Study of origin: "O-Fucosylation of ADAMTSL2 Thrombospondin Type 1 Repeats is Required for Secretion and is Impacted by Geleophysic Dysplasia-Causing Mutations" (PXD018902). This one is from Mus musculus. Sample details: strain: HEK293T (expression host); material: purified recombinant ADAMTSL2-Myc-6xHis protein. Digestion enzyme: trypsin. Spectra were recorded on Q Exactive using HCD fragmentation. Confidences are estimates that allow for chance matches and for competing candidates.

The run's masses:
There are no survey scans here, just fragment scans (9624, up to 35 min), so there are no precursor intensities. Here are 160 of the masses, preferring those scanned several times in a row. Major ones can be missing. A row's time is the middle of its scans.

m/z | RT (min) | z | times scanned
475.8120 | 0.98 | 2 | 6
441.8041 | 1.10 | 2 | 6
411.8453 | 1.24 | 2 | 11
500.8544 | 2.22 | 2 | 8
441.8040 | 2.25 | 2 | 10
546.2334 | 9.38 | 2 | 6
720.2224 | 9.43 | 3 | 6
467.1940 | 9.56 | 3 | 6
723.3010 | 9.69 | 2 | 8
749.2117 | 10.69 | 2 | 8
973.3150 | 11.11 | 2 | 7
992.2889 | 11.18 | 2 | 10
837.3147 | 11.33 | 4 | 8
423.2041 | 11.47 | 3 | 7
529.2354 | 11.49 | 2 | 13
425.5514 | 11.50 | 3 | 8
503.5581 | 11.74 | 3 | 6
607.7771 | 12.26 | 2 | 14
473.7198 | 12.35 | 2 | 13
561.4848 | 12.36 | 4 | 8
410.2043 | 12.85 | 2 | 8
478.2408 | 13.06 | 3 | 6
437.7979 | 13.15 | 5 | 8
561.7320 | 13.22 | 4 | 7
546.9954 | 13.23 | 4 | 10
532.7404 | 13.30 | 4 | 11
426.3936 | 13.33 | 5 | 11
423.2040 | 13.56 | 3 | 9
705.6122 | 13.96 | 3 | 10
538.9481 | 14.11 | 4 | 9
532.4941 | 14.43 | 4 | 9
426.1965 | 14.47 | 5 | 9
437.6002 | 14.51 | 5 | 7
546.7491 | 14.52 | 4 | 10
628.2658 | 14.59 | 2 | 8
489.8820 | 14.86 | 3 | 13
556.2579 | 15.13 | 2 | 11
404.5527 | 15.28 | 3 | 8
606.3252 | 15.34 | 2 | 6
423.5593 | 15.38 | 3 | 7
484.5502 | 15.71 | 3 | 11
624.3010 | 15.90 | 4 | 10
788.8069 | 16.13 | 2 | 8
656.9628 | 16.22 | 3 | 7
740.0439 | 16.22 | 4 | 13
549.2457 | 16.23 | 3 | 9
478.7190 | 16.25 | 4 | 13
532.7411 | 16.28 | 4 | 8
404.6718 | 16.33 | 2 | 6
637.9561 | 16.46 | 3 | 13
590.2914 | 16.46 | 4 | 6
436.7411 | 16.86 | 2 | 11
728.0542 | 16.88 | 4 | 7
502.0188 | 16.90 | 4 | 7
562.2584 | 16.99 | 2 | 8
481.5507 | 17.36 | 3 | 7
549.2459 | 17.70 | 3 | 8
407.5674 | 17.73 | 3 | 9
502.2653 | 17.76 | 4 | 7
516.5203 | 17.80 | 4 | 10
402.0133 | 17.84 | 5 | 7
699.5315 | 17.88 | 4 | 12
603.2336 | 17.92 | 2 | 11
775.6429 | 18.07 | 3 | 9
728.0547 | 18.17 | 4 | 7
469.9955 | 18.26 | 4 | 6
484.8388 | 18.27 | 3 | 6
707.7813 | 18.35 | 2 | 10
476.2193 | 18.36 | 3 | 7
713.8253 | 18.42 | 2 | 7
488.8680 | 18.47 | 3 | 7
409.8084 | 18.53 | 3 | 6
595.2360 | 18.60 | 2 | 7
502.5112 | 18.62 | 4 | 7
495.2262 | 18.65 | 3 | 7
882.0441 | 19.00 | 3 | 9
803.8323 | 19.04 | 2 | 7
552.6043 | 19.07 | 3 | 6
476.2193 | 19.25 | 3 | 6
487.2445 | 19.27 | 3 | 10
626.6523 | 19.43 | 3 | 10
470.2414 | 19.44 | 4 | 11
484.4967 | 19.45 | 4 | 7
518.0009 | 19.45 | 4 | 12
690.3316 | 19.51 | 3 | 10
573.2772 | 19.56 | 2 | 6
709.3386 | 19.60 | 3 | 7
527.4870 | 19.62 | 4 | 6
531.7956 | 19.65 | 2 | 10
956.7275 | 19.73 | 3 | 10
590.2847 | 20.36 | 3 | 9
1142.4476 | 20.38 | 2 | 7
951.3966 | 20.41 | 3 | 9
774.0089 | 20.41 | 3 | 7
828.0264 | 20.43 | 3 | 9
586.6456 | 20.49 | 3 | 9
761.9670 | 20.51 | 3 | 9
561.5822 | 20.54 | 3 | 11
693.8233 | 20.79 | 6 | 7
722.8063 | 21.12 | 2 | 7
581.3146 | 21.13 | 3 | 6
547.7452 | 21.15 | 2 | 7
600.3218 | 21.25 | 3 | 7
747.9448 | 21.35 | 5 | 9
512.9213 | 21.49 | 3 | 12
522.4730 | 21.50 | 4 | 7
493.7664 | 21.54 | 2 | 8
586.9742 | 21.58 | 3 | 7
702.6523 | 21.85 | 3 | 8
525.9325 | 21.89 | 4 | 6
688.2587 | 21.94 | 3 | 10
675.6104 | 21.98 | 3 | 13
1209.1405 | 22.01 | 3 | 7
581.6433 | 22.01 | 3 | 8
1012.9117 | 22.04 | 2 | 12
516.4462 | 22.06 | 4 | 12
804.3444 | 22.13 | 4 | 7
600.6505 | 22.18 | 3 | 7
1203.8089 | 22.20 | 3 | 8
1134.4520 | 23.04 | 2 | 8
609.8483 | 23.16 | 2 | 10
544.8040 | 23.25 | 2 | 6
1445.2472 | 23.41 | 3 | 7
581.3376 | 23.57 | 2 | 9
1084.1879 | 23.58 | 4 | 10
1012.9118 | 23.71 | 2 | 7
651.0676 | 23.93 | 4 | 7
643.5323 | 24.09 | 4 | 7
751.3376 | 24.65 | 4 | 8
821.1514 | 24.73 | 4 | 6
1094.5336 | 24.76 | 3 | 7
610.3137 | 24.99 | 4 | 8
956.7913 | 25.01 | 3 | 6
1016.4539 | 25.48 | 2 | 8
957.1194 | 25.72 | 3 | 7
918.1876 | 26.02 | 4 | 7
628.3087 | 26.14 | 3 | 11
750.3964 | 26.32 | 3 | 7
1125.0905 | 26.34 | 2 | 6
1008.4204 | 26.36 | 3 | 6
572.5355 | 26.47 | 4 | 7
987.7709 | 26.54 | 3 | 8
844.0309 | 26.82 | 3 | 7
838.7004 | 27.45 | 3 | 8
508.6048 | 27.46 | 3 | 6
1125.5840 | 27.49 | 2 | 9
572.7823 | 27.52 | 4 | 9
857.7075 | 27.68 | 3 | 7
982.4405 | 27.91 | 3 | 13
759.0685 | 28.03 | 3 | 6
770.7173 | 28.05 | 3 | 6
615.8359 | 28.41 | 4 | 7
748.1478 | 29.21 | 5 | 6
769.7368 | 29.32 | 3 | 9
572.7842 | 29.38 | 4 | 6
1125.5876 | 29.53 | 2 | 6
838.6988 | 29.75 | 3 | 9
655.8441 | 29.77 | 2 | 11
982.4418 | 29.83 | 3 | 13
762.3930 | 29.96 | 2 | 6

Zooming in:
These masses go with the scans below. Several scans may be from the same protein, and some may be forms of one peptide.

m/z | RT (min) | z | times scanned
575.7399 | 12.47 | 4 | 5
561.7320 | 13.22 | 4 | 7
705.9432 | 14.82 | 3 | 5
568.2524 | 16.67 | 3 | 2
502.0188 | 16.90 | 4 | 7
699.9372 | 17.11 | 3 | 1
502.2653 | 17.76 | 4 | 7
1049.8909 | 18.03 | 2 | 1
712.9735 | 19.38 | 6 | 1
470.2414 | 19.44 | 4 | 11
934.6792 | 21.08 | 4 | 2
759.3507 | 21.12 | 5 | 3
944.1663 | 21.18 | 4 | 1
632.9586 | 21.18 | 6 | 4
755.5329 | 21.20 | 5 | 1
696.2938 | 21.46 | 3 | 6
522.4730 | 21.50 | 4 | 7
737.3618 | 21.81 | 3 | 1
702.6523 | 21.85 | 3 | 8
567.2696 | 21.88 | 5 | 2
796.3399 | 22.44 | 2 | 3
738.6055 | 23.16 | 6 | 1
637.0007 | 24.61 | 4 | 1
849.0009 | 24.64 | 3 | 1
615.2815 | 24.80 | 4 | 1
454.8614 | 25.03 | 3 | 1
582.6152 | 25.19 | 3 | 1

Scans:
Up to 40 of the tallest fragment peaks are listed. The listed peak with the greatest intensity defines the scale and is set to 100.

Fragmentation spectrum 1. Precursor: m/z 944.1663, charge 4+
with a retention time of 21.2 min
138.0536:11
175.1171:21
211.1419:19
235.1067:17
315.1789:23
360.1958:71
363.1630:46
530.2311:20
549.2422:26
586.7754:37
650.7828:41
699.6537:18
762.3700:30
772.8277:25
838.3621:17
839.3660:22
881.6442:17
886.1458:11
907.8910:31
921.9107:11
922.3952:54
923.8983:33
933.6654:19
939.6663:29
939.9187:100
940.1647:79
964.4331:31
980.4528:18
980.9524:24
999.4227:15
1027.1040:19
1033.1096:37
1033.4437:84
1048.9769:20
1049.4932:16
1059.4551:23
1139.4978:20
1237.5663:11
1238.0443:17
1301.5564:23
Ion assignments:
| m/z | ion |
|---|---|
| 175.1171 | y1 |
| 211.1419 | PL internal |
| 235.1067 | b2 |
| 315.1789 | WK internal |
| 360.1958 | y3 |
| 363.1630 | b3 |
| 530.2311 | y9(2+) |
| 549.2422 | b4 |
| 586.7754 | y10(2+) |
| 650.7828 | b10(2+) |
| 699.6537 | y18(3+) |
| 762.3700 | y7 |
| 772.8277 | y13(2+) |
| 839.3660 | b13(2+) |
| 907.8910 | b14(2+) |
| 922.3952 | y8 |
| 923.8983 | y16(2+) |
| 939.6663 | parent-H2O(4+) |
| 939.9187 | parent-NH3(4+) |
| 940.1647 | parent-NH3(4+) isotope |
| 964.4331 | b15(2+) |
| 980.4528 | y17(2+) |
| 980.9524 | y17(2+) isotope |
| 999.4227 | b16-NH3(2+) |
| 1033.1096 | y26(3+) |
| 1033.4437 | y26(3+) isotope |
| 1048.9769 | y18(2+) |
| 1059.4551 | y9 |
| 1237.5663 | y21(2+) |
| 1301.5564 | b21(2+) |
Best match: AYQWKPLYPDDYVHISSKPC(+57.02)DLHC(+57.02)STVDGQR with a calcium ion in place of two protons (+37.947 Da) (unlocalised)
How sure: 0.90
Not ruled out: none close

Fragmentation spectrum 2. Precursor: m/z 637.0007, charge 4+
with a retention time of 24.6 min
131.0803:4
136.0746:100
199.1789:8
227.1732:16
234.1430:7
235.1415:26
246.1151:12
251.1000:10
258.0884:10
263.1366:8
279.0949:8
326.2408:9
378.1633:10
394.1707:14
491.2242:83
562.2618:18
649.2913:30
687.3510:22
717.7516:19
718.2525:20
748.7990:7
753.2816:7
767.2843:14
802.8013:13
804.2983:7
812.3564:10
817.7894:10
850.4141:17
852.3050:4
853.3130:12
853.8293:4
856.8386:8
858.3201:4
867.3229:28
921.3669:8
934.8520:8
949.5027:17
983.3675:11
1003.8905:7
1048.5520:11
Ion assignments:
| m/z | ion |
|---|---|
| 136.0746 | imm(Y) |
| 234.1430 | y2 |
| 235.1415 | a2 |
| 246.1151 | y4(2+) |
| 251.1000 | YS internal |
| 258.0884 | PC(+57.02) internal |
| 263.1366 | b2 |
| 279.0949 | YD internal |
| 378.1633 | b3 |
| 394.1707 | y3 |
| 491.2242 | y4 |
| 562.2618 | y5 |
| 649.2913 | y6 |
| 748.7990 | y13(2+) |
| 812.3564 | y7 |
| 856.8386 | y15(2+) |
Best match: VYDYYETDEFAVAEYSAPC(+57.02)SK with a calcium ion in place of two protons (+37.947 Da); the site is not settled
How sure: 0.90
Not ruled out: none close

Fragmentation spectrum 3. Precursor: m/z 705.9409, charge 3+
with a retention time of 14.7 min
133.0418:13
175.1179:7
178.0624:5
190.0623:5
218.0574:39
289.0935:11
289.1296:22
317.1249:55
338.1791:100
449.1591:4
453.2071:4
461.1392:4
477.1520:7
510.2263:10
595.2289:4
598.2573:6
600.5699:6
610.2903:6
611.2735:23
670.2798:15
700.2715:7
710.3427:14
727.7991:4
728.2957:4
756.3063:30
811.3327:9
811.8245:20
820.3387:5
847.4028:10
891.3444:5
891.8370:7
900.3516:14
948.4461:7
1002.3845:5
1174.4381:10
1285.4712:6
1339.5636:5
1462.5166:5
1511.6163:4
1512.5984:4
Ion assignments:
| m/z | ion |
|---|---|
| 133.0418 | a1 |
| 175.1179 | y1 |
| 190.0623 | a2 |
| 218.0574 | b2 |
| 289.0935 | C(+57.02)Q internal |
| 289.1296 | a3 |
| 317.1249 | b3 |
| 338.1791 | y2 |
| 449.1591 | a4 |
| 453.2071 | y3 |
| 461.1392 | C(+57.02)QGD internal |
| 477.1520 | b4 |
| 510.2263 | y4 |
| 598.2573 | y10(2+) |
| 600.5699 | y16(3+) |
| 611.2735 | y5 |
| 670.2798 | y12(2+) |
| 700.2715 | parent-NH3(3+) |
| 710.3427 | y6 |
| 727.7991 | y13(2+) |
| 728.2957 | y13(2+) isotope |
| 756.3063 | y14(2+) |
| 811.3327 | y15-H2O(2+) |
| 811.8245 | y15-NH3(2+) |
| 820.3387 | y15(2+) |
| 847.4028 | y7 |
| 891.3444 | y16-H2O(2+) |
| 891.8370 | y16-NH3(2+) |
| 900.3516 | y16(2+) |
| 948.4461 | y8 |
| 1339.5636 | y12 |
| 1511.6163 | y14 |
Best match: C(+57.02)GVC(+57.02)QGDGSSC(+57.02)THVTGN(+0.98)YR
How sure: 0.99
Not ruled out: none close

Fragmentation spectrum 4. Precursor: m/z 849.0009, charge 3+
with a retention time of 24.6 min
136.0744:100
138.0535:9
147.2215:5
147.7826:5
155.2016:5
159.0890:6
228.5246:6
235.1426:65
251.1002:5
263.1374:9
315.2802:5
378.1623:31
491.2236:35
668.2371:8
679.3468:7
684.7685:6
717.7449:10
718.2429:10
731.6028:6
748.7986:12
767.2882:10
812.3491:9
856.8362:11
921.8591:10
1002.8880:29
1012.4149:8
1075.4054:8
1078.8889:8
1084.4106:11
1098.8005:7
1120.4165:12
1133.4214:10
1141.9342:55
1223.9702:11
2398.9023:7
Ion assignments:
| m/z | ion |
|---|---|
| 136.0744 | imm(Y) |
| 235.1426 | a2 |
| 251.1002 | YS internal |
| 263.1374 | b2 |
| 378.1623 | b3 |
| 491.2236 | y4 |
| 748.7986 | y13(2+) |
| 812.3491 | y7 |
| 856.8362 | y15(2+) |
| 1002.8880 | y17(2+) |
| 1075.4054 | y18-H2O(2+) |
| 1084.4106 | y18(2+) |
| 1133.4214 | y19-NH3(2+) |
| 1141.9342 | y19(2+) |
| 2398.9023 | b20 |
Best match: VYDYYETDEFAVAEYSAPC(+57.02)SK with a calcium ion in place of two protons (+37.947 Da) (unlocalised)
How sure: 0.40
Not ruled out: none close

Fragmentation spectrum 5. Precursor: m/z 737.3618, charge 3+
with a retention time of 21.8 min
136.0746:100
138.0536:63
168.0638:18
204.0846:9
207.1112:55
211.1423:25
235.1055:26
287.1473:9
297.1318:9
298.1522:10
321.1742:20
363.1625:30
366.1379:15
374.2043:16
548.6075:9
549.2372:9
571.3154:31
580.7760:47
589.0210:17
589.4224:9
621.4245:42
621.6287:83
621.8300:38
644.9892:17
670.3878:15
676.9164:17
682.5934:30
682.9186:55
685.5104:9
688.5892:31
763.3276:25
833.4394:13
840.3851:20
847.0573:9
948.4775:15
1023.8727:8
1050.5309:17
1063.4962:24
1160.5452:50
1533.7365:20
Against scan 1, the neutral mass is about 1563.57 Da lighter. The peaks in common include that scan's b2, b3 and b4.
Ion assignments:
| m/z | ion |
|---|---|
| 136.0746 | imm(Y) |
| 207.1112 | a2 |
| 211.1423 | PL internal |
| 235.1055 | b2 |
| 321.1742 | y3 |
| 363.1625 | b3 |
| 374.2043 | PLY internal |
| 549.2372 | b4 |
| 571.3154 | y5 |
| 580.7760 | y10(2+) |
| 670.3878 | y6 |
| 833.4394 | y7 |
| 948.4775 | y8 |
| 1050.5309 | b8 |
| 1063.4962 | y9 |
| 1160.5452 | y10 |
| 1533.7365 | y13 |
Best match: AYQWKPLYPDDYVHISSK
How sure: 0.99
Not ruled out: none close

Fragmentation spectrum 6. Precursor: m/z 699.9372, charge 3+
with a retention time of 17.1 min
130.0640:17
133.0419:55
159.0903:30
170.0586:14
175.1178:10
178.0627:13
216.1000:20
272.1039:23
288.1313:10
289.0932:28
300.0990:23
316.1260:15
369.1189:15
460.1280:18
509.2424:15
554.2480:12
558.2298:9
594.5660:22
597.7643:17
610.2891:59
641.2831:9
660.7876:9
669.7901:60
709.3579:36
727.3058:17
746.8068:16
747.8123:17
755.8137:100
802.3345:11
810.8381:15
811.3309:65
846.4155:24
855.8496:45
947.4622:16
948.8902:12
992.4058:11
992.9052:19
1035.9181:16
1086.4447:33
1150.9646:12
Ion assignments:
| m/z | ion |
|---|---|
| 133.0419 | imm(C(cam)) |
| 175.1178 | y1 |
| 272.1039 | a3 |
| 289.0932 | C(+57.02)Q internal |
| 300.0990 | b3 |
| 460.1280 | b4 |
| 509.2424 | y4 |
| 554.2480 | y9(2+) |
| 597.7643 | y10(2+) |
| 610.2891 | y5 |
| 641.2831 | y11(2+) |
| 660.7876 | y12-H2O(2+) |
| 669.7901 | y12(2+) |
| 709.3579 | y6 |
| 727.3058 | y13(2+) |
| 746.8068 | y14-H2O(2+) |
| 755.8137 | y14(2+) |
| 810.8381 | y15-H2O(2+) |
| 811.3309 | y15-NH3(2+) |
| 846.4155 | y7 |
| 947.4622 | y8 |
Best match: C(+39.99)GVC(+57.02)QGDGSSC(+57.02)THVTGNYR
How sure: 0.70
Not ruled out: none close

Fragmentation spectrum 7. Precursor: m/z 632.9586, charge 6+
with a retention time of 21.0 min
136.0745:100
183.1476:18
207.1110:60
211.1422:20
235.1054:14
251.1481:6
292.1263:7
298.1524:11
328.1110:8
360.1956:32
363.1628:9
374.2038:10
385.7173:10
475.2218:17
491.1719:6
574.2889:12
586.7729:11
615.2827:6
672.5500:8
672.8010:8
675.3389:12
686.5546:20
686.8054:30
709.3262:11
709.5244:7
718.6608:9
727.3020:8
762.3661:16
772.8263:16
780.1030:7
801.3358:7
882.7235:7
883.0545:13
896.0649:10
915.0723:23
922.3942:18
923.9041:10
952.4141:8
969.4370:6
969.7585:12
Ion assignments:
| m/z | ion |
|---|---|
| 136.0745 | imm(Y) |
| 183.1476 | PL-CO internal |
| 207.1110 | a2 |
| 211.1422 | PL internal |
| 235.1054 | b2 |
| 251.1481 | LH internal |
| 292.1263 | YQ internal |
| 328.1110 | PDD internal |
| 360.1956 | y3 |
| 363.1628 | b3 |
| 374.2038 | PLY internal |
| 475.2218 | y4 |
| 491.1719 | YPDD internal |
| 574.2889 | y5 |
| 586.7729 | y10(2+) |
| 675.3389 | y6 |
| 718.6608 | y18(3+) |
| 762.3661 | y7 |
| 772.8263 | y13(2+) |
| 882.7235 | y22(3+) |
| 883.0545 | y22(3+) isotope |
| 915.0723 | y23(3+) |
| 922.3942 | y8 |
| 923.9041 | y16(2+) |
Best match: AYQWKPLYPDDYVH(+57.02)ISSKPC(+57.02)DLHC(+57.02)STVDGQR
How sure: 0.20
Not ruled out: AYQWKPLYPDDYVHISSKPC(+57.02)DLH(+57.02)C(+57.02)STVDGQR, probability 0.15; AYQWKPLYPD(+57.02)DYVHISSKPC(+57.02)DLHC(+57.02)STVDGQR, probability 0.10; AYQWKPLYPDD(+57.02)YVHISSKPC(+57.02)DLHC(+57.02)STVDGQR, probability 0.10

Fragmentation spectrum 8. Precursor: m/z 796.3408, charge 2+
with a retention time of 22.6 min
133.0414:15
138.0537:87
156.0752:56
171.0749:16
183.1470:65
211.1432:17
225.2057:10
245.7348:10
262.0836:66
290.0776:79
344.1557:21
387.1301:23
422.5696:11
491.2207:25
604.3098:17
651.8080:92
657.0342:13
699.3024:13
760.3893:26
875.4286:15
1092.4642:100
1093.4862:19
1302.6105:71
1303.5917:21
Ion assignments:
| m/z | ion |
|---|---|
| 133.0414 | a1 |
| 156.0752 | y1 |
| 183.1470 | PI-CO internal |
| 211.1432 | PI internal |
| 262.0836 | a2 |
| 290.0776 | b2 |
| 344.1557 | y3 |
| 387.1301 | b3 |
| 491.2207 | y4 |
| 604.3098 | y5 |
| 651.8080 | y12(2+) |
| 760.3893 | y7 |
| 875.4286 | y8 |
| 1092.4642 | y10 |
| 1302.6105 | y12 |
Best match: C(+57.02)EPIGC(+57.02)DGVLFSTH
How sure: 0.99
Not ruled out: none close

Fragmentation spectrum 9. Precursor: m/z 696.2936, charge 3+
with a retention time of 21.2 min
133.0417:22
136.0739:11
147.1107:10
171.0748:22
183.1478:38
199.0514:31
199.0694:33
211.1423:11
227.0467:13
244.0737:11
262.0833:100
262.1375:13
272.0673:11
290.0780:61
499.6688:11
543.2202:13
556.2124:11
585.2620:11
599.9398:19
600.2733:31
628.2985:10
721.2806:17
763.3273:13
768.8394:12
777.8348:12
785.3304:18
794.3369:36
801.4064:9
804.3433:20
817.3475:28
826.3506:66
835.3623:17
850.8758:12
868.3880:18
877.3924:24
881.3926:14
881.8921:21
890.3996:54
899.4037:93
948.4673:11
Ion assignments:
| m/z | ion |
|---|---|
| 133.0417 | a1 |
| 147.1107 | y1 |
| 183.1478 | PI-CO internal |
| 211.1423 | PI internal |
| 262.0833 | a2 |
| 262.1375 | y2 |
| 272.0673 | b2-H2O |
| 290.0780 | b2 |
| 599.9398 | y16(3+) |
| 600.2733 | y16(3+) isotope |
| 785.3304 | y14-H2O(2+) |
| 794.3369 | y14(2+) |
| 801.4064 | y7 |
| 850.8758 | y15(2+) |
| 890.3996 | y16-H2O(2+) |
| 899.4037 | y16(2+) |
| 948.4673 | y8 |
Best match: C(+57.02)EPIGC(+57.02)DGVLFSTHTLDK + a calcium ion in place of two protons (+37.947 Da) (site open)
How sure: 0.40
Not ruled out: none close

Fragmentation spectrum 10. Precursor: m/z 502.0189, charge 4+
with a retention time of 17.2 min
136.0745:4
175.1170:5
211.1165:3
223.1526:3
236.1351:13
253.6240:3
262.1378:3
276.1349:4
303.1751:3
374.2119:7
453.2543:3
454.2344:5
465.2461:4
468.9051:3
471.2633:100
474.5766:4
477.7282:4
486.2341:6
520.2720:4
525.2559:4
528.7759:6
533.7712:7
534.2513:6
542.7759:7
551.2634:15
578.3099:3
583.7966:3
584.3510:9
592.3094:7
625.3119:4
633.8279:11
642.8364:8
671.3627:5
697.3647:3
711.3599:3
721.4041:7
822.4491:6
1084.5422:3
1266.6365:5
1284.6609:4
Ion assignments:
| m/z | ion |
|---|---|
| 136.0745 | imm(Y) |
| 175.1170 | y1 |
| 236.1351 | y5(2+) |
| 276.1349 | b5(2+) |
| 303.1751 | y3 |
| 374.2119 | y4 |
| 454.2344 | y5-NH3 |
| 471.2633 | y5 |
| 474.5766 | b13(3+) |
| 486.2341 | b9(2+) |
| 533.7712 | b10-H2O(2+) |
| 542.7759 | b10(2+) |
| 551.2634 | b5 |
| 583.7966 | b11-NH3(2+) |
| 584.3510 | y6 |
| 592.3094 | b11(2+) |
| 633.8279 | b12-H2O(2+) |
| 642.8364 | b12(2+) |
| 671.3627 | y13(2+) |
| 711.3599 | b13(2+) |
| 721.4041 | y7 |
| 822.4491 | y8 |
| 1084.5422 | b10 |
| 1266.6365 | b12-H2O |
| 1284.6609 | b12 |
Best match: KGNNHLGYSLVTHIPAGAR
How sure: 0.99
Not ruled out: none close

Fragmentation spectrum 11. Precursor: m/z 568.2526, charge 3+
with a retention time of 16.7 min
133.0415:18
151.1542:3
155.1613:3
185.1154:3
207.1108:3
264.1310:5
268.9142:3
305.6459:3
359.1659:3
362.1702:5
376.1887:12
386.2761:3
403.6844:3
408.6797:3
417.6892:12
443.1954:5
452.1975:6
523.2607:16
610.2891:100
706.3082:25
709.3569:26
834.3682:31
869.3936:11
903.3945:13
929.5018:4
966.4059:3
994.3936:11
Ion assignments:
| m/z | ion |
|---|---|
| 133.0415 | imm(C(cam)) |
| 264.1310 | a2 |
| 305.6459 | y5(2+) |
| 359.1659 | y3-NH3 |
| 376.1887 | y3 |
| 408.6797 | b6-H2O(2+) |
| 417.6892 | b6(2+) |
| 523.2607 | y4 |
| 610.2891 | y5 |
| 706.3082 | b5 |
| 709.3569 | y6 |
| 834.3682 | b6 |
| 869.3936 | y7 |
| 966.4059 | a7 |
| 994.3936 | b7 |
Best match: (+57.02)-SFREEQC(+57.02)VSFNSR
How sure: 0.65
Not ruled out: none close

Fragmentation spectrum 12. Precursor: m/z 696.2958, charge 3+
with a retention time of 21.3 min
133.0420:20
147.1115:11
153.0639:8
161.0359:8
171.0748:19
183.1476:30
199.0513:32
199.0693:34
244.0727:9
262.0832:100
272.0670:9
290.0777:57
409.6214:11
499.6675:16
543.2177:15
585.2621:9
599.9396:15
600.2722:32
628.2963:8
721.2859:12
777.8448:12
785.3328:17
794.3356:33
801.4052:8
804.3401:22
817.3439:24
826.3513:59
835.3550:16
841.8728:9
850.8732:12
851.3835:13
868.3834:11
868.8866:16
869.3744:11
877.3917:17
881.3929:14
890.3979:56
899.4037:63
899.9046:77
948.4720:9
Ion assignments:
| m/z | ion |
|---|---|
| 133.0420 | a1 |
| 147.1115 | y1 |
| 262.0832 | a2 |
| 272.0670 | b2-H2O |
| 290.0777 | b2 |
| 599.9396 | y16(3+) |
| 785.3328 | y14-H2O(2+) |
| 794.3356 | y14(2+) |
| 801.4052 | y7 |
| 841.8728 | y15-H2O(2+) |
| 850.8732 | y15(2+) |
| 890.3979 | y16-H2O(2+) |
| 899.4037 | y16(2+) |
| 899.9046 | y16(2+) isotope |
| 948.4720 | y8 |
Best match: C(+57.02)EPIGC(+57.02)DGVLFSTHTLDK with a calcium ion in place of two protons (+37.947 Da) (unlocalised)
How sure: 0.40
Not ruled out: none close

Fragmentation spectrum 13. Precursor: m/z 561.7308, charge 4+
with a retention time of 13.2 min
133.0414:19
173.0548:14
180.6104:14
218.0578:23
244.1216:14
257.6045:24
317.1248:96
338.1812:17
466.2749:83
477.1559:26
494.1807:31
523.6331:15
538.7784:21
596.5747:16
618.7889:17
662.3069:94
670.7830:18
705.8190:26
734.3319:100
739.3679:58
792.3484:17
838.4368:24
Compared with scan 3, the neutral mass is about 128.09 Da heavier. Recurring here: that scan's b2, b3 and b4. Moved by the same mass, divided by the ion's charge: that scan's y2 to 466.2749 (y3 here), y5 to 739.3679 (y6 here), y6 to 838.4368 (y7 here), y10(2+) to 662.3069 (y11(2+) here), y12(2+) to 734.3319 (y13(2+) here).
Ion assignments:
| m/z | ion |
|---|---|
| 133.0414 | a1 |
| 173.0548 | GD internal |
| 218.0578 | b2 |
| 317.1248 | b3 |
| 338.1812 | THV internal |
| 466.2749 | y3 |
| 477.1559 | b4 |
| 538.7784 | y9(2+) |
| 618.7889 | y10(2+) |
| 662.3069 | y11(2+) |
| 705.8190 | y12(2+) |
| 734.3319 | y13(2+) |
| 739.3679 | y6 |
| 838.4368 | y7 |
Best match: C(+57.02)GVC(+57.02)QGDGSSC(+57.02)THVTGN(+0.98)YRK
How sure: 0.98
Not ruled out: none close

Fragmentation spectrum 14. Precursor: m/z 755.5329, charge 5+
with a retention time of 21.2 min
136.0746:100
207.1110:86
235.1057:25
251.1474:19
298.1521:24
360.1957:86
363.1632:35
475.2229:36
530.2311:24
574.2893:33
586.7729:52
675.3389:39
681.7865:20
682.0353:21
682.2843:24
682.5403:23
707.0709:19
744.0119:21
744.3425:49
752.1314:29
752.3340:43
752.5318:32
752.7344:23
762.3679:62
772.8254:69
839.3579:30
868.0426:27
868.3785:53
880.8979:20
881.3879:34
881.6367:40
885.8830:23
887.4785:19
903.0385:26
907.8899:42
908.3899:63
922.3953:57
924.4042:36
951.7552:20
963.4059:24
Ion assignments:
| m/z | ion |
|---|---|
| 136.0746 | imm(Y) |
| 207.1110 | a2 |
| 235.1057 | b2 |
| 251.1474 | HI internal |
| 360.1957 | y3 |
| 363.1632 | b3 |
| 475.2229 | y4 |
| 530.2311 | y9(2+) |
| 574.2893 | y5 |
| 586.7729 | y10(2+) |
| 675.3389 | y6 |
| 744.0119 | b18(3+) |
| 744.3425 | b18(3+) isotope |
| 752.1314 | parent-NH3(5+) |
| 752.3340 | parent-NH3(5+) isotope |
| 752.5318 | parent-NH3(5+) 2nd isotope |
| 752.7344 | parent-NH3(5+) 3rd isotope |
| 762.3679 | y7 |
| 772.8254 | y13(2+) |
| 839.3579 | b13(2+) |
| 868.0426 | b21(3+) |
| 868.3785 | b21(3+) isotope |
| 887.4785 | b7 |
| 907.8899 | b14(2+) |
| 908.3899 | b14(2+) isotope |
| 922.3953 | y8 |
Best match: AYQWKPLYPDDYVHISSKPC(+57.02)DLHC(+57.02)STVDGQR with a calcium ion in place of two protons (+37.947 Da) (unlocalised)
How sure: 0.40
Not ruled out: none close

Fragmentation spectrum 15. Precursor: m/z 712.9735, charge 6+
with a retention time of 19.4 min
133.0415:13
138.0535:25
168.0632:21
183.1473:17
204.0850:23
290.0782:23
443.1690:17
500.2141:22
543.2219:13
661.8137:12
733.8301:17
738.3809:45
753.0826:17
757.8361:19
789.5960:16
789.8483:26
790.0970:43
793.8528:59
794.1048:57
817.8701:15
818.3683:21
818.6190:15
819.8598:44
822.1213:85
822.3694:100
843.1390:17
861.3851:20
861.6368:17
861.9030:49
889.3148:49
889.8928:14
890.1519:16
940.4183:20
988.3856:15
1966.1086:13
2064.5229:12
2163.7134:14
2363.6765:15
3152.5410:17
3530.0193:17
Ion assignments:
| m/z | ion |
|---|---|
| 133.0415 | a1 |
| 290.0782 | b2 |
| 500.2141 | b4 |
| 543.2219 | PIGC(+57.02)D internal |
| 661.8137 | y11(2+) |
| 733.8301 | y13(2+) |
| 738.3809 | y6 |
| 819.8598 | y15(2+) |
| 889.3148 | b8 |
| 988.3856 | b9 |
Best match: C(+57.02)EPIGC(+57.02)DGVLFSTHTLDKC(+57.02)GVC(+57.02)QGDGSSC(+57.02)THVTGNYRK
How sure: 0.60
Not ruled out: none close

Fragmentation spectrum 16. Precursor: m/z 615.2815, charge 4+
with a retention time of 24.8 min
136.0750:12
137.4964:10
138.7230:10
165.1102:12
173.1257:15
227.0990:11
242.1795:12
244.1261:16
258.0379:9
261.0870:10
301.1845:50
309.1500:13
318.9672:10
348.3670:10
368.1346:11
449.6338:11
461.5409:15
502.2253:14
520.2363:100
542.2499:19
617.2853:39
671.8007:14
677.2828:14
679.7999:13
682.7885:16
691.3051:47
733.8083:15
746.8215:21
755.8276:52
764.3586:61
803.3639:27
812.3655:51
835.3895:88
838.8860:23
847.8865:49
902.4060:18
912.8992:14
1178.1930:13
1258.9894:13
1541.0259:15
Ion assignments:
| m/z | ion |
|---|---|
| 227.0990 | b2-NH3 |
| 244.1261 | b2 |
| 301.1845 | y3 |
| 309.1500 | b5(2+) |
| 502.2253 | b4-H2O |
| 520.2363 | b4 |
| 617.2853 | b5 |
| 671.8007 | b11(2+) |
| 677.2828 | y6 |
| 746.8215 | y13-H2O(2+) |
| 755.8276 | y13(2+) |
| 764.3586 | b6 |
| 803.3639 | y14-H2O(2+) |
| 812.3655 | y14(2+) |
| 835.3895 | b7 |
| 838.8860 | y15-H2O(2+) |
| 847.8865 | y15(2+) |
| 902.4060 | y8 |
| 912.8992 | y16-NH3(2+) |
Best match: KDEFPFALEVQTLPQTC(+57.02)DGPK with a calcium ion in place of two protons (+37.947 Da); the site is not settled
How sure: 0.90
Not ruled out: none close

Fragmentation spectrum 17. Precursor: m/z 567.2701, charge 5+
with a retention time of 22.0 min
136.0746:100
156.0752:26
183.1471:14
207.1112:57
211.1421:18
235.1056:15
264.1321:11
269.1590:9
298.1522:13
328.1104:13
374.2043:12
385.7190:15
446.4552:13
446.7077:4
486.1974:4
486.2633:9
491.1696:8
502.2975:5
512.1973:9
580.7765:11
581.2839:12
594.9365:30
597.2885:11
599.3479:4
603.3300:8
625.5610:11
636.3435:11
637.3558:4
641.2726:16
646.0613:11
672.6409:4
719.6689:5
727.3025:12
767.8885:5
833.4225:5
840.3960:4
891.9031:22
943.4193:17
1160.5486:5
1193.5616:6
Compared with scan 5, the neutral mass is about 622.25 Da heavier. The peaks in common include that scan's b2. Shifted by that mass, divided by the ion's charge: scan 5's y3 to 943.4193 (y8 here), y5 to 1193.5616 (y10 here), y10(2+) to 891.9031 (y15(2+) here).
Ion assignments:
| m/z | ion |
|---|---|
| 136.0746 | imm(Y) |
| 156.0752 | y1 |
| 183.1471 | PL-CO internal |
| 207.1112 | a2 |
| 211.1421 | PL internal |
| 235.1056 | b2 |
| 269.1590 | y2 |
| 328.1104 | PDD internal |
| 374.2043 | PLY internal |
| 486.1974 | PC(+57.02)DL internal |
| 491.1696 | YPDD internal |
| 502.2975 | KPLY internal |
| 594.9365 | y15(3+) |
| 597.2885 | y10(2+) |
| 641.2726 | y5 |
| 727.3025 | PDDYVH internal |
| 891.9031 | y15(2+) |
| 943.4193 | y8 |
| 1193.5616 | y10 |
Best match: AYQWKPLYPDDYVHISSKPC(+57.02)DLH
How sure: 0.90
Not ruled out: none close

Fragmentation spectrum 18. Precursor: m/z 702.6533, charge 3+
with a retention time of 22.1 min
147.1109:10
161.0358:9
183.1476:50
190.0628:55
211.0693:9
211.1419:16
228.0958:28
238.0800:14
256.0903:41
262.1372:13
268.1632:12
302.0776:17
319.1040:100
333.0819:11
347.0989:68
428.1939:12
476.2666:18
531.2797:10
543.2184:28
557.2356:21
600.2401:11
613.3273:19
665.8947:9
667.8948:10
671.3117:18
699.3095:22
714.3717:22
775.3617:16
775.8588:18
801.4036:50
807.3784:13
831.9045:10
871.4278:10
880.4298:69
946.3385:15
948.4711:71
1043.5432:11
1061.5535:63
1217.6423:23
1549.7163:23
Ion assignments:
| m/z | ion |
|---|---|
| 147.1109 | y1 |
| 183.1476 | PI-CO internal |
| 190.0628 | a1 |
| 211.1419 | PI internal |
| 262.1372 | y2 |
| 268.1632 | PIG internal |
| 319.1040 | a2 |
| 333.0819 | GC(+57.02)D internal |
| 347.0989 | b2 |
| 428.1939 | PIGC(+57.02) internal |
| 476.2666 | y4 |
| 531.2797 | y9(2+) |
| 543.2184 | PIGC(+57.02)D internal |
| 557.2356 | b4 |
| 600.2401 | PIGC(+57.02)DG internal |
| 613.3273 | y5 |
| 714.3717 | y6 |
| 775.3617 | y14(2+) |
| 775.8588 | y14(2+) isotope |
| 801.4036 | y7 |
| 831.9045 | y15(2+) |
| 871.4278 | y16-H2O(2+) |
| 880.4298 | y16(2+) |
| 946.3385 | b8 |
| 948.4711 | y8 |
| 1043.5432 | y9-H2O |
| 1061.5535 | y9 |
| 1217.6423 | y11 |
| 1549.7163 | y14 |
Best match: (+57.02)-C(+57.02)EPIGC(+57.02)DGVLFSTHTLDK
How sure: 0.60
Not ruled out: C(+57.02)E(+57.02)PIGC(+57.02)DGVLFSTHTLDK, probability 0.15

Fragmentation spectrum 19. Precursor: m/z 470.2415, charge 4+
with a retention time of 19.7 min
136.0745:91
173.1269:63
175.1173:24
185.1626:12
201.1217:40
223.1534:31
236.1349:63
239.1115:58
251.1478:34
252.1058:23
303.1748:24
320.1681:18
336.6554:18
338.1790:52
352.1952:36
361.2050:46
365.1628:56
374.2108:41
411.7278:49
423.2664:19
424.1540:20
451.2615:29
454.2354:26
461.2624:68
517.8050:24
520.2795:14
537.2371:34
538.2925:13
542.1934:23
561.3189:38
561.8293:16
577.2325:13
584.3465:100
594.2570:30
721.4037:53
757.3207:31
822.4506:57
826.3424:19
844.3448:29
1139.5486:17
Ion assignments:
| m/z | ion |
|---|---|
| 136.0745 | imm(Y) |
| 173.1269 | SL-CO internal |
| 175.1173 | y1 |
| 201.1217 | SL internal |
| 223.1534 | HL-CO internal |
| 236.1349 | y5(2+) |
| 239.1115 | TH internal |
| 251.1478 | HL internal |
| 303.1748 | y3 |
| 320.1681 | VTH-H2O internal |
| 338.1790 | VTH internal |
| 352.1952 | THI internal |
| 361.2050 | y7(2+) |
| 374.2108 | y4 |
| 411.7278 | y8(2+) |
| 424.1540 | b4 |
| 451.2615 | LVTH internal |
| 454.2354 | y5-NH3 |
| 461.2624 | y9(2+) |
| 517.8050 | y10(2+) |
| 537.2371 | b5 |
| 561.3189 | y11(2+) |
| 577.2325 | b6-NH3 |
| 584.3465 | y6 |
| 594.2570 | b6 |
| 721.4037 | y7 |
| 757.3207 | b7 |
| 822.4506 | y8 |
| 826.3424 | b8-H2O |
| 844.3448 | b8 |
Best match: GNN(+0.98)HLGYSLVTHIPAGAR
How sure: 0.50
Not ruled out: GN(+0.98)NHLGYSLVTHIPAGAR, probability 0.45

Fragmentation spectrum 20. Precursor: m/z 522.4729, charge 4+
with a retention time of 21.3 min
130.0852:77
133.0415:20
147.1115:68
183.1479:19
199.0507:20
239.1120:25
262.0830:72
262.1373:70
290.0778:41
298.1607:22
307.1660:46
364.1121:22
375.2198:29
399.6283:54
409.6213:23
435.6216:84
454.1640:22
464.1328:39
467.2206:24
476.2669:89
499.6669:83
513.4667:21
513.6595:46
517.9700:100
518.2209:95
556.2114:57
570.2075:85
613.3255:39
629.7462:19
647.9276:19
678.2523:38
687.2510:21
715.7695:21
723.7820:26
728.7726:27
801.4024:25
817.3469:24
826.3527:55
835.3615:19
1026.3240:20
Ion assignments:
| m/z | ion |
|---|---|
| 130.0852 | y1-NH3 |
| 133.0415 | a1 |
| 147.1115 | y1 |
| 239.1120 | TH internal |
| 262.0830 | a2 |
| 262.1373 | y2 |
| 290.0778 | b2 |
| 298.1607 | y5-H2O(2+) |
| 307.1660 | y5(2+) |
| 375.2198 | y3 |
| 467.2206 | HTLD internal |
| 476.2669 | y4 |
| 517.9700 | parent-H2O(4+) |
| 518.2209 | parent-NH3(4+) |
| 613.3255 | y5 |
| 801.4024 | y7 |
| 1026.3240 | b9 |
Best match: C(+57.02)EPIGC(+57.02)DGVLFSTHTLDK and a calcium ion in place of two protons (+37.947 Da), position not fixed by the fragments
How sure: 0.40
Not ruled out: none close

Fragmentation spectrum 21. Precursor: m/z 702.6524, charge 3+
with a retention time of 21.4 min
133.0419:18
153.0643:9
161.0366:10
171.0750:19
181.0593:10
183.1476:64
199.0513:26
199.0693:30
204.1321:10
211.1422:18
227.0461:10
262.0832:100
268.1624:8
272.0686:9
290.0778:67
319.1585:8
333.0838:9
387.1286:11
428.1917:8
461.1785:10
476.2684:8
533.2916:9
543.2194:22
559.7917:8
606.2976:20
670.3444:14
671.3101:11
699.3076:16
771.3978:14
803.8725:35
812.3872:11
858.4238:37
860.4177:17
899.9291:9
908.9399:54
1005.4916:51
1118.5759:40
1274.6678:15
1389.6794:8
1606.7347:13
Ion assignments:
| m/z | ion |
|---|---|
| 133.0419 | a1 |
| 183.1476 | PI-CO internal |
| 204.1321 | y1 |
| 211.1422 | PI internal |
| 262.0832 | a2 |
| 268.1624 | PIG internal |
| 272.0686 | b2-H2O |
| 290.0778 | b2 |
| 319.1585 | y2 |
| 333.0838 | GC(+57.02)D internal |
| 387.1286 | b3 |
| 428.1917 | PIGC(+57.02) internal |
| 533.2916 | y4 |
| 543.2194 | PIGC(+57.02)D internal |
| 559.7917 | y9(2+) |
| 606.2976 | y16(3+) |
| 670.3444 | y5 |
| 771.3978 | y6 |
| 803.8725 | y14(2+) |
| 858.4238 | y7 |
| 860.4177 | y15(2+) |
| 899.9291 | y16-H2O(2+) |
| 908.9399 | y16(2+) |
| 1005.4916 | y8 |
| 1118.5759 | y9 |
| 1274.6678 | y11 |
| 1389.6794 | y12 |
| 1606.7347 | y14 |
Best match: C(+57.02)EPIGC(+57.02)DGVLFSTHTLDK(+57.02)
How sure: 0.35
Not ruled out: C(+57.02)EPIGC(+57.02)DGVLFSTHTLD(+57.02)K, probability 0.30; C(+57.02)EPIGC(+57.02)DGVLFSTH(+57.02)TLDK, probability 0.10

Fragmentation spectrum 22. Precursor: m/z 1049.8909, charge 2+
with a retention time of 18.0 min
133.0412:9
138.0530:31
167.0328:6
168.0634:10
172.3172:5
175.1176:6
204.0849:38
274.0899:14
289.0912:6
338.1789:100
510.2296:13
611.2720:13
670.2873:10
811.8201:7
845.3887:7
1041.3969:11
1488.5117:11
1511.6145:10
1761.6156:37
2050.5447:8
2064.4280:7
Ion assignments: no assignments
Best match: no reliable match

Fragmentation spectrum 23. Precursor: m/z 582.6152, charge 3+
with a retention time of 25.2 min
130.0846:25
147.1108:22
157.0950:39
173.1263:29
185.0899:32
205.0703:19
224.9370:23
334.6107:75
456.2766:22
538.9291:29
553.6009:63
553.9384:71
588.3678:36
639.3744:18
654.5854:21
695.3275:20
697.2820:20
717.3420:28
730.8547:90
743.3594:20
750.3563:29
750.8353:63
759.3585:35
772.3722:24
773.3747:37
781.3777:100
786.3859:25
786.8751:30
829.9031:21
Ion assignments:
| m/z | ion |
|---|---|
| 130.0846 | y1-NH3 |
| 147.1108 | y1 |
| 157.0950 | a2 |
| 185.0899 | b2 |
| 456.2766 | LTIQ internal |
| 553.6009 | y14(3+) |
| 553.9384 | y14(3+) isotope |
| 588.3678 | y5 |
| 730.8547 | y12(2+) |
| 772.3722 | y13-H2O(2+) |
| 781.3777 | y13(2+) |
| 829.9031 | y14(2+) |
Best match: SPTSQEVMFLTIQVK, carrying a calcium ion in place of two protons (+37.947 Da) at an undetermined site
How sure: 0.40
Not ruled out: none close

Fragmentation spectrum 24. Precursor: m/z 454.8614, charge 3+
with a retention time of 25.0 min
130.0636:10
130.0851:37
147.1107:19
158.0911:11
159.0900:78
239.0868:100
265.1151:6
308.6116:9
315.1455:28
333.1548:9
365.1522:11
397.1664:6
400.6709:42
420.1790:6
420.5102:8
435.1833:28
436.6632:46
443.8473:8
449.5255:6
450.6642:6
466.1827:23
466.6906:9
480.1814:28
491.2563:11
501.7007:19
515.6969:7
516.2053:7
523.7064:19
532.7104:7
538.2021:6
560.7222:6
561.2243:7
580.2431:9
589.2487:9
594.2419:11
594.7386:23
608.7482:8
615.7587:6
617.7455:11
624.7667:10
Ion assignments:
| m/z | ion |
|---|---|
| 130.0851 | y1-NH3 |
| 147.1107 | y1 |
| 158.0911 | a2 |
| 159.0900 | imm(W) |
| 450.6642 | y7-NH3(2+) |
| 491.2563 | y4 |
| 523.7064 | y8-H2O(2+) |
| 532.7104 | y8(2+) |
| 580.2431 | y9-H2O(2+) |
| 589.2487 | y9(2+) |
| 615.7587 | y10-H2O(2+) |
| 624.7667 | y10(2+) |
Best match: NALFC(+57.02)LDSAWK with a calcium ion in place of two protons (+37.947 Da) (unlocalised)
How sure: 0.90
Not ruled out: none close

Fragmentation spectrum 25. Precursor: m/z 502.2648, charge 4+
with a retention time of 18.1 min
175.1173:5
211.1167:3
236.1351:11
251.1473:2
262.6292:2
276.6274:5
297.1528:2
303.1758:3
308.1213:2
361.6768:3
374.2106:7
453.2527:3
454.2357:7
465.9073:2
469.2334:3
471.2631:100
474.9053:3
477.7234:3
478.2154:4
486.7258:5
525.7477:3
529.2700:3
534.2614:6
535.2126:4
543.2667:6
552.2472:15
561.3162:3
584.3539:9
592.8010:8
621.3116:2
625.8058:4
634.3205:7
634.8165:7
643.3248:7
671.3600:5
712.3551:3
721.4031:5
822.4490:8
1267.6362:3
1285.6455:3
Compared with scan 10, this peptide measures about 0.98 Da heavier. The peaks in common include scan 10's y1, y3, y4, y5, y5(2+), y7, y8 and y13(2+). Moved by the same mass, divided by the ion's charge: scan 10's b5 to 552.2472, b5(2+) to 276.6274, b9(2+) to 486.7258, b10(2+) to 543.2667, b11(2+) to 592.8010.
Ion assignments:
| m/z | ion |
|---|---|
| 175.1173 | y1 |
| 236.1351 | y5(2+) |
| 251.1473 | HL internal |
| 276.6274 | b5(2+) |
| 297.1528 | PAGA internal |
| 303.1758 | y3 |
| 308.1213 | GYS internal |
| 361.6768 | b7(2+) |
| 374.2106 | y4 |
| 454.2357 | y5-NH3 |
| 471.2631 | y5 |
| 474.9053 | b13(3+) |
| 477.7234 | b9-H2O(2+) |
| 478.2154 | b9-NH3(2+) |
| 486.7258 | b9(2+) |
| 534.2614 | b10-H2O(2+) |
| 543.2667 | b10(2+) |
| 552.2472 | b5 |
| 561.3162 | y11(2+) |
| 592.8010 | b11(2+) |
| 634.3205 | b12-H2O(2+) |
| 634.8165 | b12-NH3(2+) |
| 643.3248 | b12(2+) |
| 671.3600 | y13(2+) |
| 721.4031 | y7 |
| 822.4490 | y8 |
| 1267.6362 | b12-H2O |
| 1285.6455 | b12 |
Best match: KGN(+0.98)NHLGYSLVTHIPAGAR
How sure: 0.60
Not ruled out: KGNN(+0.98)HLGYSLVTHIPAGAR, probability 0.35

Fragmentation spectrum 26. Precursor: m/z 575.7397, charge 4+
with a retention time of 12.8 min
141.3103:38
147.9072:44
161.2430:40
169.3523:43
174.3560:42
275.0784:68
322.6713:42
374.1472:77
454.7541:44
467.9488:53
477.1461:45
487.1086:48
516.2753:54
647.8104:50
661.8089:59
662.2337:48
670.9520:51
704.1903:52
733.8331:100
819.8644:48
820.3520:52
Ion assignments:
| m/z | ion |
|---|---|
| 275.0784 | b2 |
| 374.1472 | b3 |
| 661.8089 | y11(2+) |
| 662.2337 | b5 |
| 733.8331 | y13(2+) |
| 819.8644 | y15(2+) |
Best match: (+57.02)-C(+57.02)GVC(+57.02)QGDGSSC(+57.02)THVTGNYRK
How sure: 0.40
Not ruled out: none close

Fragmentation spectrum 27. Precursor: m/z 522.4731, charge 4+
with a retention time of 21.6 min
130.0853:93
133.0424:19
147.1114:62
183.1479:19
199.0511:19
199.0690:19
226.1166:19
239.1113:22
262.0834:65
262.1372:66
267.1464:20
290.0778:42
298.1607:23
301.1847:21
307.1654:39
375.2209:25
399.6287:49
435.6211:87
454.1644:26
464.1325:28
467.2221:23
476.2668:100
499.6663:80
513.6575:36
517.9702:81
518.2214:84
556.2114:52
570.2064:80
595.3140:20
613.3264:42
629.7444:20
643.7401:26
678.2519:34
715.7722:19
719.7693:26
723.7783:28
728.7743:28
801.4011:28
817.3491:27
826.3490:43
Ion assignments:
| m/z | ion |
|---|---|
| 130.0853 | y1-NH3 |
| 133.0424 | a1 |
| 147.1114 | y1 |
| 239.1113 | TH internal |
| 262.0834 | a2 |
| 262.1372 | y2 |
| 290.0778 | b2 |
| 298.1607 | y5-H2O(2+) |
| 307.1654 | y5(2+) |
| 375.2209 | y3 |
| 467.2221 | HTLD internal |
| 476.2668 | y4 |
| 517.9702 | parent-H2O(4+) |
| 518.2214 | parent-NH3(4+) |
| 595.3140 | y5-H2O |
| 613.3264 | y5 |
| 801.4011 | y7 |
Best match: C(+57.02)EPIGC(+57.02)DGVLFSTHTLDK and a calcium ion in place of two protons (+37.947 Da), position not fixed by the fragments
How sure: 0.40
Not ruled out: none close

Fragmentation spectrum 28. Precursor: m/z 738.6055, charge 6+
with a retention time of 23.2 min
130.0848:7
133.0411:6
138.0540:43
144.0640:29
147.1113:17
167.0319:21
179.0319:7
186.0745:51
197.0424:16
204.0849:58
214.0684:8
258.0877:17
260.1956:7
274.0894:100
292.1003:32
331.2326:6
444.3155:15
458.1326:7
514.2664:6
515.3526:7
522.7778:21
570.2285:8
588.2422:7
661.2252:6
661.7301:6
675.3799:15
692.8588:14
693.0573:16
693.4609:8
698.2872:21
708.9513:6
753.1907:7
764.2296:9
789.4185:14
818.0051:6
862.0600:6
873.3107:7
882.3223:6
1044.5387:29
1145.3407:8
Ion assignments: no assignments
Best match: unassigned

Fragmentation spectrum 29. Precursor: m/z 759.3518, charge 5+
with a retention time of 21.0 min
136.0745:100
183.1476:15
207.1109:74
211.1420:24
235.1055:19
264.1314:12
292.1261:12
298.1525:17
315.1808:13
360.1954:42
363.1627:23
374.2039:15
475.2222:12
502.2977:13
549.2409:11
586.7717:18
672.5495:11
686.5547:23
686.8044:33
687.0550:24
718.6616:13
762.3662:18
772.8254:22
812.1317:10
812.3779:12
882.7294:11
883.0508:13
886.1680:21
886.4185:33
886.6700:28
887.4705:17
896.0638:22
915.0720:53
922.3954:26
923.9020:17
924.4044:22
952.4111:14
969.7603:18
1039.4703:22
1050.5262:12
Ion assignments:
| m/z | ion |
|---|---|
| 136.0745 | imm(Y) |
| 183.1476 | PL-CO internal |
| 207.1109 | a2 |
| 211.1420 | PL internal |
| 235.1055 | b2 |
| 264.1314 | YQ-CO internal |
| 292.1261 | YQ internal |
| 315.1808 | WK internal |
| 360.1954 | y3 |
| 363.1627 | b3 |
| 374.2039 | PLY internal |
| 475.2222 | y4 |
| 502.2977 | KPLY internal |
| 549.2409 | b4 |
| 586.7717 | y10(2+) |
| 718.6616 | y18(3+) |
| 762.3662 | y7 |
| 772.8254 | y13(2+) |
| 887.4705 | b7 |
| 915.0720 | y23(3+) |
| 922.3954 | y8 |
| 923.9020 | y16(2+) |
| 924.4044 | y16(2+) isotope |
| 1039.4703 | y26(3+) |
| 1050.5262 | b8 |
Best match: AYQWKPLYPDDYVH(+57.02)ISSKPC(+57.02)DLHC(+57.02)STVDGQR
How sure: 0.35
Not ruled out: AYQWKPLYPD(+57.02)DYVHISSKPC(+57.02)DLHC(+57.02)STVDGQR, probability 0.15; AYQWKPLYPDD(+57.02)YVHISSKPC(+57.02)DLHC(+57.02)STVDGQR, probability 0.15; AYQWKPLYPDDYVHISSK(+57.02)PC(+57.02)DLHC(+57.02)STVDGQR, probability 0.05

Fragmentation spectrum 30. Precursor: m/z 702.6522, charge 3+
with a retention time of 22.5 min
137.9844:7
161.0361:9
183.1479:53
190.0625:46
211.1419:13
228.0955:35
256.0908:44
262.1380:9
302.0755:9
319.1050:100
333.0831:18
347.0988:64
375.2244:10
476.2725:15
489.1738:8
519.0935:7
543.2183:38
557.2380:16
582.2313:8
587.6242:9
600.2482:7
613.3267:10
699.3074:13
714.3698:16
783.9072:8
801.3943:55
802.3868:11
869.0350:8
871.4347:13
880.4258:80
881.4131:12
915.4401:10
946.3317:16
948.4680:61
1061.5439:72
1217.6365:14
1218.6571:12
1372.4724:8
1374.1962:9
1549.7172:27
Ion assignments:
| m/z | ion |
|---|---|
| 183.1479 | PI-CO internal |
| 190.0625 | a1 |
| 211.1419 | PI internal |
| 262.1380 | y2 |
| 319.1050 | a2 |
| 333.0831 | GC(+57.02)D internal |
| 347.0988 | b2 |
| 375.2244 | y3 |
| 476.2725 | y4 |
| 543.2183 | PIGC(+57.02)D internal |
| 557.2380 | b4 |
| 613.3267 | y5 |
| 714.3698 | y6 |
| 801.3943 | y7 |
| 871.4347 | y16-H2O(2+) |
| 880.4258 | y16(2+) |
| 946.3317 | b8 |
| 948.4680 | y8 |
| 1061.5439 | y9 |
| 1217.6365 | y11 |
| 1549.7172 | y14 |
Best match: (+57.02)-C(+57.02)EPIGC(+57.02)DGVLFSTHTLDK
How sure: 0.65
Not ruled out: C(+57.02)E(+57.02)PIGC(+57.02)DGVLFSTHTLDK, probability 0.20

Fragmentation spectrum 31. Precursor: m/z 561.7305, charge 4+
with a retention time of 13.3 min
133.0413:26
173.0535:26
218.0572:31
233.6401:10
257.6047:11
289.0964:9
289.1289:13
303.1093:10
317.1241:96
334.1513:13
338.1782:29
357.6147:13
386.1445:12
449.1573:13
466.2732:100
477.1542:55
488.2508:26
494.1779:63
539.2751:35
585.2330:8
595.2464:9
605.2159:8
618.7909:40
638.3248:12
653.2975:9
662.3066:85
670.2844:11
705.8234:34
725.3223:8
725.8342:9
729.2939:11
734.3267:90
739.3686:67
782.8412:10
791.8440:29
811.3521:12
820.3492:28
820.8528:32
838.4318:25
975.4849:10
The same precursor as scan 13 and at about the same time. Shared peaks include scan 13's b4, y3, y6, y7, y10(2+), y11(2+), y12(2+) and y13(2+).
Ion assignments:
| m/z | ion |
|---|---|
| 133.0413 | a1 |
| 173.0535 | GD internal |
| 218.0572 | b2 |
| 233.6401 | y3(2+) |
| 289.0964 | C(+57.02)Q internal |
| 289.1289 | a3 |
| 317.1241 | b3 |
| 338.1782 | THV internal |
| 449.1573 | a4 |
| 466.2732 | y3 |
| 477.1542 | b4 |
| 488.2508 | y8(2+) |
| 605.2159 | b5 |
| 618.7909 | y10(2+) |
| 638.3248 | y5 |
| 653.2975 | y11-H2O(2+) |
| 662.3066 | y11(2+) |
| 705.8234 | y12(2+) |
| 725.3223 | y13-H2O(2+) |
| 734.3267 | y13(2+) |
| 739.3686 | y6 |
| 782.8412 | y14-H2O(2+) |
| 791.8440 | y14(2+) |
| 811.3521 | y15-H2O(2+) |
| 820.3492 | y15(2+) |
| 820.8528 | y15(2+) isotope |
| 838.4318 | y7 |
| 975.4849 | y8 |
Best match: C(+57.02)GVC(+57.02)QGDGSSC(+57.02)THVTGN(+0.98)YRK
How sure: 0.99
Not ruled out: none close

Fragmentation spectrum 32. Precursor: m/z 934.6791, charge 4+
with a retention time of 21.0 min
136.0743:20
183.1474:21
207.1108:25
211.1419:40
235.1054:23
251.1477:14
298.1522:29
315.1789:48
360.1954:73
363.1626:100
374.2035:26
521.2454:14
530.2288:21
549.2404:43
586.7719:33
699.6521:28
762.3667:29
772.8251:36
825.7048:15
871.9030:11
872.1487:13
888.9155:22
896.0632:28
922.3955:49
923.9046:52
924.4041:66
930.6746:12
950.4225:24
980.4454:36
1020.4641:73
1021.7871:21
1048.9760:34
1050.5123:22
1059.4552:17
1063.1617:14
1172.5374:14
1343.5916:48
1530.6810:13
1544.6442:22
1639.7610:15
Relative to scan 1, the neutral mass is about 37.95 Da lighter. Recurring here: scan 1's y9, y9(2+), y10(2+), y13(2+), y16(2+), y17(2+), y18(2+) and y18(3+). Moved by the same mass, divided by the ion's charge: that scan's b14(2+) to 888.9155, y26(3+) to 1020.4641.
Ion assignments:
| m/z | ion |
|---|---|
| 136.0743 | imm(Y) |
| 183.1474 | PL-CO internal |
| 207.1108 | a2 |
| 211.1419 | PL internal |
| 235.1054 | b2 |
| 251.1477 | HI internal |
| 315.1789 | WK internal |
| 360.1954 | y3 |
| 363.1626 | b3 |
| 374.2035 | PLY internal |
| 521.2454 | a4 |
| 530.2288 | y9(2+) |
| 549.2404 | b4 |
| 586.7719 | y10(2+) |
| 699.6521 | y18(3+) |
| 762.3667 | y7 |
| 772.8251 | y13(2+) |
| 888.9155 | b14(2+) |
| 896.0632 | y23(3+) |
| 922.3955 | y8 |
| 923.9046 | y16(2+) |
| 924.4041 | y16(2+) isotope |
| 950.4225 | y24(3+) |
| 980.4454 | y17(2+) |
| 1020.4641 | y26(3+) |
| 1048.9760 | y18(2+) |
| 1059.4552 | y9 |
| 1063.1617 | y27(3+) |
| 1172.5374 | y10 |
| 1343.5916 | y23(2+) |
| 1544.6442 | y13 |
| 1639.7610 | b13 |
Best match: AYQWKPLYPDDYVHISSKPC(+57.02)DLHC(+57.02)STVDGQR
How sure: 0.99
Not ruled out: none close

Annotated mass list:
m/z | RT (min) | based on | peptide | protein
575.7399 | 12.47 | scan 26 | (+57.02)-C(+57.02)GVC(+57.02)QGDGSSC(+57.02)THVTGNYRK (only a guess) | Adamtsl2, if the peptide is right
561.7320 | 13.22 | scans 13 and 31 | C(+57.02)GVC(+57.02)QGDGSSC(+57.02)THVTGN(+0.98)YRK | Adamtsl2
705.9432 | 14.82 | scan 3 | C(+57.02)GVC(+57.02)QGDGSSC(+57.02)THVTGN(+0.98)YR | Adamtsl2
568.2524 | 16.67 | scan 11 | (+57.02)-SFREEQC(+57.02)VSFNSR (uncertain) | Adamtsl2, if the peptide is right
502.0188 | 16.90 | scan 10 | KGNNHLGYSLVTHIPAGAR | Adamtsl2
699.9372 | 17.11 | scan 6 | C(+39.99)GVC(+57.02)QGDGSSC(+57.02)THVTGNYR (uncertain) | Adamtsl2, if the peptide is right
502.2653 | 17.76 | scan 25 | KGN(+0.98)NHLGYSLVTHIPAGAR (site uncertain) | Adamtsl2
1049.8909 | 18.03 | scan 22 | unassigned | -
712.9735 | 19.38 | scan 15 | C(+57.02)EPIGC(+57.02)DGVLFSTHTLDKC(+57.02)GVC(+57.02)QGDGSSC(+57.02)THVTGNYRK (uncertain) | Adamtsl2, if the peptide is right
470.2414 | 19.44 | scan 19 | GNN(+0.98)HLGYSLVTHIPAGAR (site uncertain) | Adamtsl2
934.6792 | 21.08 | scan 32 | AYQWKPLYPDDYVHISSKPC(+57.02)DLHC(+57.02)STVDGQR | Adamtsl2
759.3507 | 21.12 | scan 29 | AYQWKPLYPDDYVH(+57.02)ISSKPC(+57.02)DLHC(+57.02)STVDGQR (only a guess) | Adamtsl2, if the peptide is right
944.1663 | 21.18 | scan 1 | AYQWKPLYPDDYVHISSKPC(+57.02)DLHC(+57.02)STVDGQR, carrying a calcium ion in place of two protons (+37.947 Da) at an undetermined site | Adamtsl2
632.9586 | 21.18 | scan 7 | AYQWKPLYPDDYVH(+57.02)ISSKPC(+57.02)DLHC(+57.02)STVDGQR (only a guess) | Adamtsl2, if the peptide is right
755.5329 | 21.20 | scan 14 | AYQWKPLYPDDYVHISSKPC(+57.02)DLHC(+57.02)STVDGQR with a calcium ion in place of two protons (+37.947 Da); the site is not settled (only a guess) | Adamtsl2, if the peptide is right
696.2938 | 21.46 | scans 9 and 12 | C(+57.02)EPIGC(+57.02)DGVLFSTHTLDK with a calcium ion in place of two protons (+37.947 Da) (unlocalised) (only a guess) | Adamtsl2, if the peptide is right
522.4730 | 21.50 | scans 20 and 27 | C(+57.02)EPIGC(+57.02)DGVLFSTHTLDK plus a calcium ion in place of two protons (+37.947 Da), site not determined (only a guess) | Adamtsl2, if the peptide is right
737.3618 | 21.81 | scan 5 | AYQWKPLYPDDYVHISSK | Adamtsl2
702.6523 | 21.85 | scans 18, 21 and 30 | (+57.02)-C(+57.02)EPIGC(+57.02)DGVLFSTHTLDK (site uncertain) | Adamtsl2
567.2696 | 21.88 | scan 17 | AYQWKPLYPDDYVHISSKPC(+57.02)DLH | Adamtsl2
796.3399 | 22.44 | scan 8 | C(+57.02)EPIGC(+57.02)DGVLFSTH | Adamtsl2
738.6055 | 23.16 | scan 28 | unassigned | -
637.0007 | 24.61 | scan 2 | VYDYYETDEFAVAEYSAPC(+57.02)SK with a calcium ion in place of two protons (+37.947 Da); the site is not settled | A2M of Bos taurus, a contaminant
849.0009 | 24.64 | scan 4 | VYDYYETDEFAVAEYSAPC(+57.02)SK and a calcium ion in place of two protons (+37.947 Da), position not fixed by the fragments (only a guess) | A2M of Bos taurus, a contaminant, if the peptide is right
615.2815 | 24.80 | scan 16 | KDEFPFALEVQTLPQTC(+57.02)DGPK with a calcium ion in place of two protons (+37.947 Da) (unlocalised) | A2M of Bos taurus, a contaminant
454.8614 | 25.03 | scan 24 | NALFC(+57.02)LDSAWK and a calcium ion in place of two protons (+37.947 Da), position not fixed by the fragments | A2M of Bos taurus, a contaminant
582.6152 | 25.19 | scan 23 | SPTSQEVMFLTIQVK + a calcium ion in place of two protons (+37.947 Da) (site open) (only a guess) | A2M of Bos taurus, a contaminant, if the peptide is right

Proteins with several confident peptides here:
- Scans 1, 3, 5, 8, 10, 13, 17, 19, 25, 30, 31 and 32: 9 peptides of ADAMTS-like protein 2 (Adamtsl2, Q7TSK7). These scans cover residues 129-159 and 185-240 of its 957 residues. Scans 6, 7, 9, 11, 12, 14, 15, 18, 20, 21, 26, 27 and 29 may belong here too.
- Scans 2, 16 and 24: 3 peptides of Alpha-2-macroglobulin (A2M, Q7SIH1, Bos taurus), a common contaminant. These scans cover residues 1160-1170, 1373-1393 and 1485-1505 of its 1510 residues. Scans 4 and 23 may belong here too.